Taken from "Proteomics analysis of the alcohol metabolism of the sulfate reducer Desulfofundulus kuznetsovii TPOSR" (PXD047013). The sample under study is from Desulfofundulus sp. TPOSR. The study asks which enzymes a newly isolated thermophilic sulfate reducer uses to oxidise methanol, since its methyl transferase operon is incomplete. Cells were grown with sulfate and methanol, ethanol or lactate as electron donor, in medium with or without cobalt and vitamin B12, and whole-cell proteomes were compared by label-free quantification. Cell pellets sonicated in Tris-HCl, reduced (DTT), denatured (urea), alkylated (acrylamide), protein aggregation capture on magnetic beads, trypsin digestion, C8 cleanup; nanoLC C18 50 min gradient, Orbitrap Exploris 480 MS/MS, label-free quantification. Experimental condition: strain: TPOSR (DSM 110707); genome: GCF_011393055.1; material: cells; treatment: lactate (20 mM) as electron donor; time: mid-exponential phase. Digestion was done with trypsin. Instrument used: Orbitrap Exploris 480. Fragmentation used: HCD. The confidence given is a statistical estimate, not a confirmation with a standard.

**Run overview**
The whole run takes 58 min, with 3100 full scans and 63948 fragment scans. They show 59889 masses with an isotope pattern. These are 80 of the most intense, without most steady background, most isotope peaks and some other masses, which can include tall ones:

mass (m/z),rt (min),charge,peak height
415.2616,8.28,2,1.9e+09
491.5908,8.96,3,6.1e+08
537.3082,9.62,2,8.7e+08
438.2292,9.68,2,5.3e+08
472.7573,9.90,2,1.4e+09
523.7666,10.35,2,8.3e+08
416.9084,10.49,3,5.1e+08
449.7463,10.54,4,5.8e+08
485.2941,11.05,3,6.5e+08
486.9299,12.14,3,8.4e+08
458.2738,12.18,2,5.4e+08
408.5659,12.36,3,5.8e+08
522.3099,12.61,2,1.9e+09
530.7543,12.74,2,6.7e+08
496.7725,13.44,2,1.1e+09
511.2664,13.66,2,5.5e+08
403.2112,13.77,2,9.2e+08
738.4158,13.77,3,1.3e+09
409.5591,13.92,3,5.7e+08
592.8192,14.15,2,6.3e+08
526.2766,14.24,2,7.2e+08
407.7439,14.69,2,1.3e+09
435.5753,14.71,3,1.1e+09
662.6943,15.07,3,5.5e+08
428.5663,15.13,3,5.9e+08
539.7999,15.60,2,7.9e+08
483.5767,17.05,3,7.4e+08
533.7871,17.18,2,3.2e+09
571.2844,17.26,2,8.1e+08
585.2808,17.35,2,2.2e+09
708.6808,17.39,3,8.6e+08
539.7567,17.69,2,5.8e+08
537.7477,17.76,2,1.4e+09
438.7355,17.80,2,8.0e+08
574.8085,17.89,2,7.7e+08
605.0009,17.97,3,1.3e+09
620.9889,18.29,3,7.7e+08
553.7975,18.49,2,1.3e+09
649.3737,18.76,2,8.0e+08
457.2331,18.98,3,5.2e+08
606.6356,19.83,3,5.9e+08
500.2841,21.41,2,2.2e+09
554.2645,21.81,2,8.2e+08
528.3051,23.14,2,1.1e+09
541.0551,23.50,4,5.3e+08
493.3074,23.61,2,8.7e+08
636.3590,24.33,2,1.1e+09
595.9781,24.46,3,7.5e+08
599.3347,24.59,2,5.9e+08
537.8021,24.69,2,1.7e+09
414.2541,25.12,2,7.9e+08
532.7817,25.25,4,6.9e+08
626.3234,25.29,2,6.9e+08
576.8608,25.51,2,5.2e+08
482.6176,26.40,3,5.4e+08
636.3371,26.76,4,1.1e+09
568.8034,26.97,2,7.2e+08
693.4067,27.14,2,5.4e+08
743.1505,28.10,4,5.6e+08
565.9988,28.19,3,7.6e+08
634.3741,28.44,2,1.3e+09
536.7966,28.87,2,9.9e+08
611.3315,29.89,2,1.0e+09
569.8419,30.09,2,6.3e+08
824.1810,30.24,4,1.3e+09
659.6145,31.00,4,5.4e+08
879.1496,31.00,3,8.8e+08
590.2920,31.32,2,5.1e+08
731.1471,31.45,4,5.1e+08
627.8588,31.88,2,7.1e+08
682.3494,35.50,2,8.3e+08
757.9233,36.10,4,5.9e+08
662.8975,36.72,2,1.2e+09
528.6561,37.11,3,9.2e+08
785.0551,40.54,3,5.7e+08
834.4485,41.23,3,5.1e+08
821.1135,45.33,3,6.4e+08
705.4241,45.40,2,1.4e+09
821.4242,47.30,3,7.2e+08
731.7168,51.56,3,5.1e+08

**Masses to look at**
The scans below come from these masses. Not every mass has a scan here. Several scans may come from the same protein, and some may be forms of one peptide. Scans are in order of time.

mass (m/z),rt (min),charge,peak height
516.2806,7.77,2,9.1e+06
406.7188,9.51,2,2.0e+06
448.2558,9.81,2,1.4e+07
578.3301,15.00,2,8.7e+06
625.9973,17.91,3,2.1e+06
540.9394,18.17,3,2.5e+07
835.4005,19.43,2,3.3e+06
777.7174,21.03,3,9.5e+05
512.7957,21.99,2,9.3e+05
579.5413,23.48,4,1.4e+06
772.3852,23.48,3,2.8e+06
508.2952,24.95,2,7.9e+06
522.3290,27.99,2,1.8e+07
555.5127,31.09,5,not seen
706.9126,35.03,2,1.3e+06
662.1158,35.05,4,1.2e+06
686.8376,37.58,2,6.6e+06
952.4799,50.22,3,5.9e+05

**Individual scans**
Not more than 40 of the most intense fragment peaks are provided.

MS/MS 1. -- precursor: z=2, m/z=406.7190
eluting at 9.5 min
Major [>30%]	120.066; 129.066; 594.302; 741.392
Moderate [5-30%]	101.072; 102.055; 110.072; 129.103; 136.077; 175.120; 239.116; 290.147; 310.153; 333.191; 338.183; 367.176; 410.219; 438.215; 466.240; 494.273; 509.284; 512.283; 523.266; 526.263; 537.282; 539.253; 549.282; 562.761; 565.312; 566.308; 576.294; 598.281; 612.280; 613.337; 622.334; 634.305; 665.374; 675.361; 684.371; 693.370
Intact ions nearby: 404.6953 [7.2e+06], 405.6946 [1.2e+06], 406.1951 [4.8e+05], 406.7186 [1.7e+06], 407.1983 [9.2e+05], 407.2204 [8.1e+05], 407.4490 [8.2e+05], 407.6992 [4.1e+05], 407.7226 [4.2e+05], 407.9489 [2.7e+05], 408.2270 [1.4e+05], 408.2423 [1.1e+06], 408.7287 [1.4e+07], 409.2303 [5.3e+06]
Putative IDs: {"AGATHVGVT": "99%"}
Labelled peaks: 101.072 a2; 102.055 y1-H2O; 110.072 imm. H; 120.066 y1; 129.066 b2; 239.116 int(TH); 310.153 int(ATH); 338.183 b8-H2O++; 367.176 int(GATH); 410.219 a5; 438.215 b5; 494.273 y5-H2O; 509.284 a6; 512.283 y5; 537.282 b6; 566.308 a7; 576.294 b7-H2O; 594.302 b7; 613.337 y6; 665.374 a8; 675.361 b8-H2O; 684.371 y7; 693.370 b8; 741.392 y8

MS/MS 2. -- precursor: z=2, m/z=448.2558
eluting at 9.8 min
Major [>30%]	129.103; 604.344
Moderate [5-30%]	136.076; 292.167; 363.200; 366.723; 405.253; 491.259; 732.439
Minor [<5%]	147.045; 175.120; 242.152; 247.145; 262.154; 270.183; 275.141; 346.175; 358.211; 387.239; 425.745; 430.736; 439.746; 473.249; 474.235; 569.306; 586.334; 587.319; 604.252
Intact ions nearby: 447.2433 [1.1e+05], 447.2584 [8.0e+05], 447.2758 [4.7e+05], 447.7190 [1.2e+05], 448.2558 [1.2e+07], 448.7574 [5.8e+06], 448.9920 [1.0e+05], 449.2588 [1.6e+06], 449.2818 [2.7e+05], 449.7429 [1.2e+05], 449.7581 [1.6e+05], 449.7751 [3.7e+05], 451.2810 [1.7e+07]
Putative IDs: {"YKLQTSR": "99%"}
Labelled peaks: 136.076 imm. Y; 175.120 y1; 242.152 int(LQ); 262.154 y2; 275.141 b2-NH3; 292.167 b2; 346.175 y3-NH3; 358.211 y6-NH3++; 363.200 y3; 366.723 y6++; 387.239 b3-H2O; 405.253 b3; 439.746 prec-NH3++; 473.249 y4-H2O; 474.235 y4-NH3; 491.259 y4; 586.334 y5-H2O; 587.319 y5-NH3; 604.344 y5; 732.439 y6

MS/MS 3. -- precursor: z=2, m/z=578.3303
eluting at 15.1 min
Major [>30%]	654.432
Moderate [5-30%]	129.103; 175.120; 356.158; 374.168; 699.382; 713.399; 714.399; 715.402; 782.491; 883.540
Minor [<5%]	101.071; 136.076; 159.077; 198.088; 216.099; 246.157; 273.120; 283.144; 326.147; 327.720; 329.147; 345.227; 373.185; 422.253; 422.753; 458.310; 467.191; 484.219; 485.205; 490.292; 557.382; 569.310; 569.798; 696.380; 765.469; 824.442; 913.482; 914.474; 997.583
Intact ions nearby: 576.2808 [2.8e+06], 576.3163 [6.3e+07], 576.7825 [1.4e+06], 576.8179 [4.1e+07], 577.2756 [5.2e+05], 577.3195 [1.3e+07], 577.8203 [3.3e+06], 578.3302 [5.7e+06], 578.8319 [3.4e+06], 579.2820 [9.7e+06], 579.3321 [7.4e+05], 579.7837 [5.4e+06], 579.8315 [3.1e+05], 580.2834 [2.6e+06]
Putative IDs: {"ASNTQPVLVAR": "99%"}
Labelled peaks: 101.071 imm. Q; 159.077 b2; 175.120 y1; 198.088 int(NT-H2O); 216.099 int(NT); 246.157 y2; 273.120 b3; 327.720 y6++; 345.227 y3; 356.158 b4-H2O; 374.168 b4; 458.310 y4; 484.219 b5-H2O; 485.205 b5-NH3; 490.292 y9-H2O++; 557.382 y5; 654.432 y6; 765.469 y7-NH3; 782.491 y7; 883.540 y8; 997.583 y9

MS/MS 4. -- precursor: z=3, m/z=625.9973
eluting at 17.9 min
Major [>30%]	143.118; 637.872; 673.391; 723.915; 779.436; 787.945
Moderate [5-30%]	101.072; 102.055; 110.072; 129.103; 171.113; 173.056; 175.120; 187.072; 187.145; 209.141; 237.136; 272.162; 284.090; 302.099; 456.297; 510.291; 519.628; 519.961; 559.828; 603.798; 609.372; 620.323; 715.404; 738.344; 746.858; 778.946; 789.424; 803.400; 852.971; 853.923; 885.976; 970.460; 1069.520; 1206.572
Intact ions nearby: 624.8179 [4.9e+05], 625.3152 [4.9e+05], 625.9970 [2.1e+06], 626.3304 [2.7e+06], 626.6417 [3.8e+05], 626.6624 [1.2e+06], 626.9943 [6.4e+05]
Putative IDs: {"DGEQTAGVVFANREKVR": "99%"}
Labelled peaks: 101.072 imm. Q; 102.055 imm. E; 173.056 b2; 175.120 y1; 187.072 int(GE); 284.090 b3-H2O; 302.099 b3; 510.291 y8++; 559.828 y9++; 620.323 prec-NH3+++; 637.872 y11++; 673.391 y12++; 715.404 y13-NH3++; 723.915 y13++; 778.946 y14-H2O++; 779.436 y14-NH3++; 787.945 y14++

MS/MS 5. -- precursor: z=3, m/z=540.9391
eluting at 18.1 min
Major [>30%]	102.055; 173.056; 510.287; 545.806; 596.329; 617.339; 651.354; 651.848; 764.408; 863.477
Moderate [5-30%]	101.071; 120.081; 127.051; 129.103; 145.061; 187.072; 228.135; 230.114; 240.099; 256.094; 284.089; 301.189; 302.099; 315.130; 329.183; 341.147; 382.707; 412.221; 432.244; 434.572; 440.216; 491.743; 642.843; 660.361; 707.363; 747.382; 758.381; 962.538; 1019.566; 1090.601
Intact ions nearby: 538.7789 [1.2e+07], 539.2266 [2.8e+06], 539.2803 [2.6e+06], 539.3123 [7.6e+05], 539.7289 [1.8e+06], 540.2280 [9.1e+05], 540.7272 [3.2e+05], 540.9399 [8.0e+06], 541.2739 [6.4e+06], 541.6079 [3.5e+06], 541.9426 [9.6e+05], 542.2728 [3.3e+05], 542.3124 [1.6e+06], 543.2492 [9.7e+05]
Against scan 4, the neutral mass is about 255.17 Da lighter. The peaks in common include scan 4's b2 and b3. Shifted by that mass, divided by the ion's charge: scan 4's y8++ to 382.707 (y6++ here), y9++ to 432.244 (y7++ here), y11++ to 510.287 (y9++ here), y12++ to 545.806 (y10++ here), y13++ to 596.329 (y11++ here).
Putative IDs: {"DGEQTAGVVFANREK": "99%"}
Labelled peaks: 101.071 imm. Q; 102.055 imm. E; 120.081 imm. F; 129.103 y1-H2O; 145.061 a2; 173.056 b2; 187.072 int(GE); 228.135 int(AGV); 230.114 int(QT); 284.089 b3-H2O; 302.099 b3; 315.130 int(GEQ); 329.183 int(TAGV); 382.707 y6++; 432.244 y7++; 510.287 y9++; 545.806 y10++; 596.329 y11++; 617.339 y5; 651.354 y12-H2O++; 651.848 y12-NH3++; 660.361 y12++; 747.382 y6-NH3; 764.408 y6; 863.477 y7; 962.538 y8; 1019.566 y9; 1090.601 y10

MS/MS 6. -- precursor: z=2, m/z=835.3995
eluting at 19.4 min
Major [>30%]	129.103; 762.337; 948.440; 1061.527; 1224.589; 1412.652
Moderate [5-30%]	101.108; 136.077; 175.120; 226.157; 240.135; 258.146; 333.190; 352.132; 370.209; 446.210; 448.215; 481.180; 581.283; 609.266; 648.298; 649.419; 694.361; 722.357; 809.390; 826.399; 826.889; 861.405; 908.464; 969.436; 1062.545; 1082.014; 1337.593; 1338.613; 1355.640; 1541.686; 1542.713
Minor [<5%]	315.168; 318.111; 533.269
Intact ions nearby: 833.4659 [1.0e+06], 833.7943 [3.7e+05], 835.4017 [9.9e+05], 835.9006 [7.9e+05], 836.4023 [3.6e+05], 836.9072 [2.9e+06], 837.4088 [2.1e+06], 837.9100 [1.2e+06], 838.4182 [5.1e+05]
Putative IDs: {"KEGMYISVNAEDASR": "99%"}
Labelled peaks: 101.108 a1; 136.077 imm. Y; 175.120 y1; 240.135 b2-H2O; 258.146 b2; 315.168 b3; 318.111 int(EGM); 333.190 y3; 352.132 int(GMY); 446.210 b4; 448.215 y4; 481.180 int(EGMY); 609.266 b5; 648.298 y6; 694.361 a6; 722.357 b6; 762.337 y7; 809.390 b7; 826.399 prec-H2O++; 826.889 prec-NH3++; 861.405 y8; 908.464 b8; 948.440 y9; 1061.527 y10; 1224.589 y11; 1337.593 b12; 1338.613 y12-NH3; 1355.640 y12; 1412.652 y13; 1541.686 y14

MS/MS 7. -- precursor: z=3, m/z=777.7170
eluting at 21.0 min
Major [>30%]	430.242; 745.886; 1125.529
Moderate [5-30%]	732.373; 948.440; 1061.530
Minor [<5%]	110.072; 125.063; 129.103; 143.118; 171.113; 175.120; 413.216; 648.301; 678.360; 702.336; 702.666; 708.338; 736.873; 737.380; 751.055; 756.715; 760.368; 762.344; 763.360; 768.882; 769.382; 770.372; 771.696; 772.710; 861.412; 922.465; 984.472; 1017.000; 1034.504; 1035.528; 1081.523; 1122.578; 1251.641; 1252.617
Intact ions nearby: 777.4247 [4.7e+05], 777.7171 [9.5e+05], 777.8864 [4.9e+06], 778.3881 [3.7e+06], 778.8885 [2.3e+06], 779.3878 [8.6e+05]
Relative to scan 6, this peptide measures about 661.34 Da heavier. Shared peaks include scan 6's y1, y6, y7, y8, y9 and y10.
Putative IDs: {"AVEFAKKEGM(ox)YISVNAEDASR": "90%"}
Labelled peaks: 143.118 a2; 171.113 b2; 175.120 y1; 648.301 y6; 762.344 y7; 861.412 y8; 948.440 y9; 1061.530 y10; 1252.617 b11-H2O
Another precursor seems to contribute: M(ox)RESLTIYDPASR/2 at m/z 777.89, with 430.242 y4; 708.338 y6; 922.465 y8; 1125.529 b9

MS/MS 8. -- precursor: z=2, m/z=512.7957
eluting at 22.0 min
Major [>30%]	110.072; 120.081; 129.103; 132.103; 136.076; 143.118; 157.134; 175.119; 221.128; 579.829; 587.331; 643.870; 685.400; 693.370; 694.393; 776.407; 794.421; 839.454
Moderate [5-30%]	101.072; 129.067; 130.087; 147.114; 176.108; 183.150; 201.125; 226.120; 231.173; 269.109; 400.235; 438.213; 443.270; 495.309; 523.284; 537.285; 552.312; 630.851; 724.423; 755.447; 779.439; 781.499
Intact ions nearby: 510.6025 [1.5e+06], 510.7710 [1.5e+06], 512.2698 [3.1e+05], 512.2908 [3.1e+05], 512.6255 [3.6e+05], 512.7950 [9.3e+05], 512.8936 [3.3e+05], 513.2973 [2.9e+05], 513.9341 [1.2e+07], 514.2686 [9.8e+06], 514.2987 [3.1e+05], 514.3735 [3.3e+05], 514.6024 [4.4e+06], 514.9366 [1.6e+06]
Against scan 1, the neutral mass is about 212.15 Da heavier. Shared peaks include scan 1's b2, b5, b6 and b8.
Putative IDs: {"AGATHVGVTVI": "99%"}
Labelled peaks: 101.072 a2; 110.072 imm. H; 129.067 b2; 132.103 y1; 231.173 y2; 438.213 b5; 537.285 b6; 693.370 b8; 776.407 b9-H2O; 794.421 b9

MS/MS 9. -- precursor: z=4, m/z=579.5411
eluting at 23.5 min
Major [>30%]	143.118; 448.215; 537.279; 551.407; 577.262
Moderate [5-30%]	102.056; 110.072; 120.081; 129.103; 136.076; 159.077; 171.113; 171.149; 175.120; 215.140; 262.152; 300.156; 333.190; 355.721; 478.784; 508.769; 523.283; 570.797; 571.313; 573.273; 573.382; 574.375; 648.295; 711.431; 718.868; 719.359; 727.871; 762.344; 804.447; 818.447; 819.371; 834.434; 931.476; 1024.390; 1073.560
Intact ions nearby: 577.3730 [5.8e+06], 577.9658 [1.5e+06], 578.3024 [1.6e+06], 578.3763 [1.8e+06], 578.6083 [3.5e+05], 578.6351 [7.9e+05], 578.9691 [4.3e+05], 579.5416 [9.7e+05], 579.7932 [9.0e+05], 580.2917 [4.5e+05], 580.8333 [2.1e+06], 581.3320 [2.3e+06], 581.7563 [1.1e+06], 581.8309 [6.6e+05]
Relative to scan 7, this peptide measures about 15.99 Da lighter. Shared peaks include that scan's b2, y1, y6 and y7.
Putative IDs: {"AVEFAKKEGMYISVNAEDASR": "99%"}
Labelled peaks: 102.056 imm. E; 120.081 imm. F; 136.076 imm. Y; 143.118 a2; 159.077 int(AS); 171.113 b2; 175.120 y1; 262.152 y2; 300.156 b3; 333.190 y3; 448.215 y4; 537.279 b10-H2O++; 577.262 y5; 648.295 y6; 718.868 b13-H2O++; 719.359 b13-NH3++; 727.871 b13++; 762.344 y7; 834.434 b15++; 1073.560 b10-H2O

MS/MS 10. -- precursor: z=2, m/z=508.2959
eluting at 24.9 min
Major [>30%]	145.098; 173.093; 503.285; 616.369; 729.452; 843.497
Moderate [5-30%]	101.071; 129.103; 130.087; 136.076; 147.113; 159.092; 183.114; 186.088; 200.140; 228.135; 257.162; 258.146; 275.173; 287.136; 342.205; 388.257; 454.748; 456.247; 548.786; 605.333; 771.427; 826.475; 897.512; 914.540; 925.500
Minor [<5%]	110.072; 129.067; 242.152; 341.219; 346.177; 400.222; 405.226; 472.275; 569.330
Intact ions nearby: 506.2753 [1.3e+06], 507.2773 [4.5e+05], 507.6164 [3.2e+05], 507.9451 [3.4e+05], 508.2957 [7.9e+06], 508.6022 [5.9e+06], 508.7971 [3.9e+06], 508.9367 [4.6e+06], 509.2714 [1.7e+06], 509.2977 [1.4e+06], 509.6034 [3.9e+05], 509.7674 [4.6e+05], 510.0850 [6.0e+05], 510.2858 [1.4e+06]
Putative IDs: {"TANLLDLQK": "99%"}
Labelled peaks: 101.071 imm. Q; 129.103 y1-H2O; 130.087 y1-NH3; 145.098 a2; 147.113 y1; 173.093 b2; 186.088 int(AN); 200.140 int(NL-CO); 228.135 int(NL); 242.152 int(LQ); 257.162 y2-H2O; 258.146 y2-NH3; 275.173 y2; 287.136 b3; 341.219 int(NLL); 342.205 int(LLD); 388.257 y3; 400.222 b4; 456.247 int(NLLD); 503.285 y4; 616.369 y5; 729.452 y6; 826.475 y7-NH3; 843.497 y7; 897.512 y8-NH3; 914.540 y8

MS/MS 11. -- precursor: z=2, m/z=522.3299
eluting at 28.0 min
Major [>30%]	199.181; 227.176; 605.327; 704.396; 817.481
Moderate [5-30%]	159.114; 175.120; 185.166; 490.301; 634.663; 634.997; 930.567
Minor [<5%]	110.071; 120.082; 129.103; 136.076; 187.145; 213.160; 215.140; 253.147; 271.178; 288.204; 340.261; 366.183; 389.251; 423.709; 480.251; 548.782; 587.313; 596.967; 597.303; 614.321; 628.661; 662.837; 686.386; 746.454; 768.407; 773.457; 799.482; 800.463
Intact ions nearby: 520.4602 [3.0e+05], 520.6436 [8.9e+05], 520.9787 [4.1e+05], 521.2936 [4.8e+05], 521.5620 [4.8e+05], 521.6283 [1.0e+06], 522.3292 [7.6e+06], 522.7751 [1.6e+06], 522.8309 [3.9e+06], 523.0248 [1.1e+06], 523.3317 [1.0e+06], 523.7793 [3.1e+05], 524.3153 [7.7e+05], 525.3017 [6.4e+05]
Putative IDs: {"IIIVDTTLR": "99%"}
Labelled peaks: 175.120 y1; 185.166 int(IV-CO); 187.145 int(TL-CO); 199.181 a2; 213.160 int(IV); 215.140 int(TL); 227.176 b2; 271.178 y2-NH3; 288.204 y2; 340.261 b3; 389.251 y3; 490.301 y4; 587.313 y5-H2O; 605.327 y5; 686.386 y6-H2O; 704.396 y6; 817.481 y7; 930.567 y8

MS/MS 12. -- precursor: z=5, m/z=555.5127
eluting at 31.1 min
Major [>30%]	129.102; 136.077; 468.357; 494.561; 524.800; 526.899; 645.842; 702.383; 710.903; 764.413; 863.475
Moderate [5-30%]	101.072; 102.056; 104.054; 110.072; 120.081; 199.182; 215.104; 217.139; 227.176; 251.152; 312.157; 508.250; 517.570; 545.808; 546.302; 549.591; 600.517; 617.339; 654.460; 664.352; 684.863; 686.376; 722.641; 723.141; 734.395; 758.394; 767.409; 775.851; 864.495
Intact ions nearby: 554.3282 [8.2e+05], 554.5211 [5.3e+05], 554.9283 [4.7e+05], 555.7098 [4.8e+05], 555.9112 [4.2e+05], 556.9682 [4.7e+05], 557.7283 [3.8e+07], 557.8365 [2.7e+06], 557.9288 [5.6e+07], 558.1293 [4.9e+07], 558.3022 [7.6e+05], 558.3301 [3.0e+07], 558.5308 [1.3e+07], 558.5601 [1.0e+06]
Relative to scan 5, the neutral mass is about 1152.73 Da heavier. The peaks in common include that scan's y5, y6, y7 and y10++.
Putative IDs: {"KIIIVDTTLRDGEQTAGVVFANREK": "90%"}
Labelled peaks: 101.072 imm. Q; 102.056 imm. E; 120.081 imm. F; 129.102 y1-H2O; 468.357 b4; 545.808 y10++; 546.302 y4; 617.339 y5; 664.352 y18+++; 764.413 y6; 863.475 y7

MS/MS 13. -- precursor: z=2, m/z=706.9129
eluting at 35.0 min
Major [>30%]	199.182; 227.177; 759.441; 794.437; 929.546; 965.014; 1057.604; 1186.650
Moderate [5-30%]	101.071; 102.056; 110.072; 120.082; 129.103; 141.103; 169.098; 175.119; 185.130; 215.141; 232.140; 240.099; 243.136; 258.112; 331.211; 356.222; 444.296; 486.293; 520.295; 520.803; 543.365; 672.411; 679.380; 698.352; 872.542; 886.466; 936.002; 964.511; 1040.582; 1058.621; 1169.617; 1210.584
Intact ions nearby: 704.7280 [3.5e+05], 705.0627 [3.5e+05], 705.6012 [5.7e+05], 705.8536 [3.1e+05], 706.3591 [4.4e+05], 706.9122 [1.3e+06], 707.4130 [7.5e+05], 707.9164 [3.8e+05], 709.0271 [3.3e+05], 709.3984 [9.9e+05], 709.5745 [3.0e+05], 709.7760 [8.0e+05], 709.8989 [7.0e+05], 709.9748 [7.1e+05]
Putative IDs: {"LLEQGLSEVLVGR": "99%"}
Labelled peaks: 101.071 imm. Q; 102.056 imm. E; 175.119 y1; 199.182 a2; 215.141 int(LE-CO); 227.177 b2; 232.140 y2; 240.099 int(EQ-H2O); 243.136 int(LE); 258.112 int(EQ); 331.211 y3; 356.222 b3; 444.296 y4; 543.365 y5; 672.411 y6; 759.441 y7; 929.546 y9; 1040.582 y10-NH3; 1057.604 y10; 1169.617 y11-NH3; 1186.650 y11

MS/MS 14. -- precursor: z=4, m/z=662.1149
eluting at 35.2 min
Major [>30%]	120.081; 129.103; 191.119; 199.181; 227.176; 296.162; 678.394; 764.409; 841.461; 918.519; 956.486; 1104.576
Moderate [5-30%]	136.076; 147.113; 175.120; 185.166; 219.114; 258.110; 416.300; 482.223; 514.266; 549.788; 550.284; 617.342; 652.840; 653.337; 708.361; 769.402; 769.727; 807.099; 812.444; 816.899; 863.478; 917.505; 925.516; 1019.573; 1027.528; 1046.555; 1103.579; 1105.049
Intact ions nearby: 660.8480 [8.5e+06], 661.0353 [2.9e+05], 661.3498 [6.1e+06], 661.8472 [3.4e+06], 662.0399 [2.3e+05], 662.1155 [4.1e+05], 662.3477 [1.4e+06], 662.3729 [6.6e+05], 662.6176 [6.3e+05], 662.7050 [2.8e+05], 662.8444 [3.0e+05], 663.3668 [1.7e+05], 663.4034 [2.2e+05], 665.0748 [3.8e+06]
Against scan 12, this peptide measures about 128.10 Da lighter. Recurring here: that scan's y5, y6 and y7.
Putative IDs: {"IIIVDTTLRDGEQTAGVVFANREK": "90%"}
Labelled peaks: 120.081 imm. F; 129.103 y1-H2O; 147.113 y1; 199.181 a2; 227.176 b2; 617.342 y5; 764.409 y6; 769.402 y21+++; 807.099 y22+++; 863.478 y7; 1019.573 y9; 1046.555 y19++

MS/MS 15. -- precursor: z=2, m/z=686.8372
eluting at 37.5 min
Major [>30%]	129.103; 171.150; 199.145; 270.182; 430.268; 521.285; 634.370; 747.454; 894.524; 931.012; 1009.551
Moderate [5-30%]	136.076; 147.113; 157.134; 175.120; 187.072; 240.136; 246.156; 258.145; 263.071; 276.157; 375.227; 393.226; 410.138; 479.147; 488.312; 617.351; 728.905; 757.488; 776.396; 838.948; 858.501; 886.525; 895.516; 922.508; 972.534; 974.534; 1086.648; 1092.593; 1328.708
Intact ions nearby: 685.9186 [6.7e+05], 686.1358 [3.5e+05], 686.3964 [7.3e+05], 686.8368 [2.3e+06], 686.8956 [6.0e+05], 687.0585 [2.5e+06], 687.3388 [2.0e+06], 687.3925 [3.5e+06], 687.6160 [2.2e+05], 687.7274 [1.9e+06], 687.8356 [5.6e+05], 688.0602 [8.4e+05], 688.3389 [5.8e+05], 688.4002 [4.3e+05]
Putative IDs: {"TDM(ox)DFLIQFAR": "99%"}
Labelled peaks: 175.120 y1; 246.156 y2; 393.226 y3; 410.138 int(M(ox)DF); 479.147 b4; 521.285 y4; 634.370 y5; 747.454 y6; 894.524 y7; 1009.551 y8; 1092.593 y9-CH4SO

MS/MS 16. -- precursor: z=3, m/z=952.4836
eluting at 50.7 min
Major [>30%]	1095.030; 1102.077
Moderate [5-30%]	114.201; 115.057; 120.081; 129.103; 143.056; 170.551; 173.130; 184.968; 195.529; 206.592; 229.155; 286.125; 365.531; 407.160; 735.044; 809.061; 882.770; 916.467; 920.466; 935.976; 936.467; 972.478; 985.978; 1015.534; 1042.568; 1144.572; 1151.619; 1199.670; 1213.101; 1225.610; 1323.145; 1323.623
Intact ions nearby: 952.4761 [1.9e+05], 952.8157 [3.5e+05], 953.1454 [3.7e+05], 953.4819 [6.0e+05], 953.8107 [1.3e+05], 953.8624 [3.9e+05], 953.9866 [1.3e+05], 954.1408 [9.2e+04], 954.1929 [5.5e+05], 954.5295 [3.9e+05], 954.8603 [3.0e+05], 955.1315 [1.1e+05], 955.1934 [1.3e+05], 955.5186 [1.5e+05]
Putative IDs: unknown

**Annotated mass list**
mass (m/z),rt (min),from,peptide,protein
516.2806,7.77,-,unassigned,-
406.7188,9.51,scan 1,AGATHVGVT,Homocitrate synthase NifV (A0A1M6IT90)
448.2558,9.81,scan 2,YKLQTSR,Homocitrate synthase NifV (A0A1M6IT90)
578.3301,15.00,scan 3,ASNTQPVLVAR,Phosphomannomutase / phosphoglucomutase (A0A1M6FSZ0)
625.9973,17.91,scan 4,DGEQTAGVVFANREKVR,Homocitrate synthase NifV (A0A1M6IT90)
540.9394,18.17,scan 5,DGEQTAGVVFANREK,Homocitrate synthase NifV (A0A1M6IT90)
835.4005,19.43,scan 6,KEGMYISVNAEDASR,Homocitrate synthase NifV (A0A1M6IT90)
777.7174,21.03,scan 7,AVEFAKKEGM(ox)YISVNAEDASR,Homocitrate synthase NifV (A0A1M6IT90)
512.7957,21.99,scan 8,AGATHVGVTVI,Homocitrate synthase NifV (A0A1M6IT90)
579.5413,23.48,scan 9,AVEFAKKEGMYISVNAEDASR,Homocitrate synthase NifV (A0A1M6IT90)
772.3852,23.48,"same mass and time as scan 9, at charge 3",AVEFAKKEGMYISVNAEDASR,Homocitrate synthase NifV (A0A1M6IT90)
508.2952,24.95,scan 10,TANLLDLQK,Phosphomannomutase / phosphoglucomutase (A0A1M6FSZ0)
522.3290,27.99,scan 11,IIIVDTTLR,Homocitrate synthase NifV (A0A1M6IT90)
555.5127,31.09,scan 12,KIIIVDTTLRDGEQTAGVVFANREK,a variant or close relative of Homocitrate synthase NifV (A0A1M6IT90)
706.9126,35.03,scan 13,LLEQGLSEVLVGR,Phosphomannomutase / phosphoglucomutase (A0A1M6FSZ0)
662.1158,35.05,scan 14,IIIVDTTLRDGEQTAGVVFANREK,Homocitrate synthase NifV (A0A1M6IT90)
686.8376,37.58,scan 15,TDM(ox)DFLIQFAR,Homocitrate synthase NifV (A0A1M6IT90)
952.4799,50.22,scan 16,unassigned,-

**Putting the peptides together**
- Scans 1, 2, 4, 5, 6, 7, 8, 9, 11, 12, 14 and 15: 11 peptides of Homocitrate synthase NifV (SAMN02745219_02409, A0A1M6IT90, Desulfofundulus thermosubterraneus) or of its close relatives.
- Scans 3, 10 and 13: 3 peptides of Phosphomannomutase / phosphoglucomutase (SAMN02745219_01537, A0A1M6FSZ0, Desulfofundulus thermosubterraneus). These scans cover residues 42-54, 221-229 and 422-432 of its 465 residues.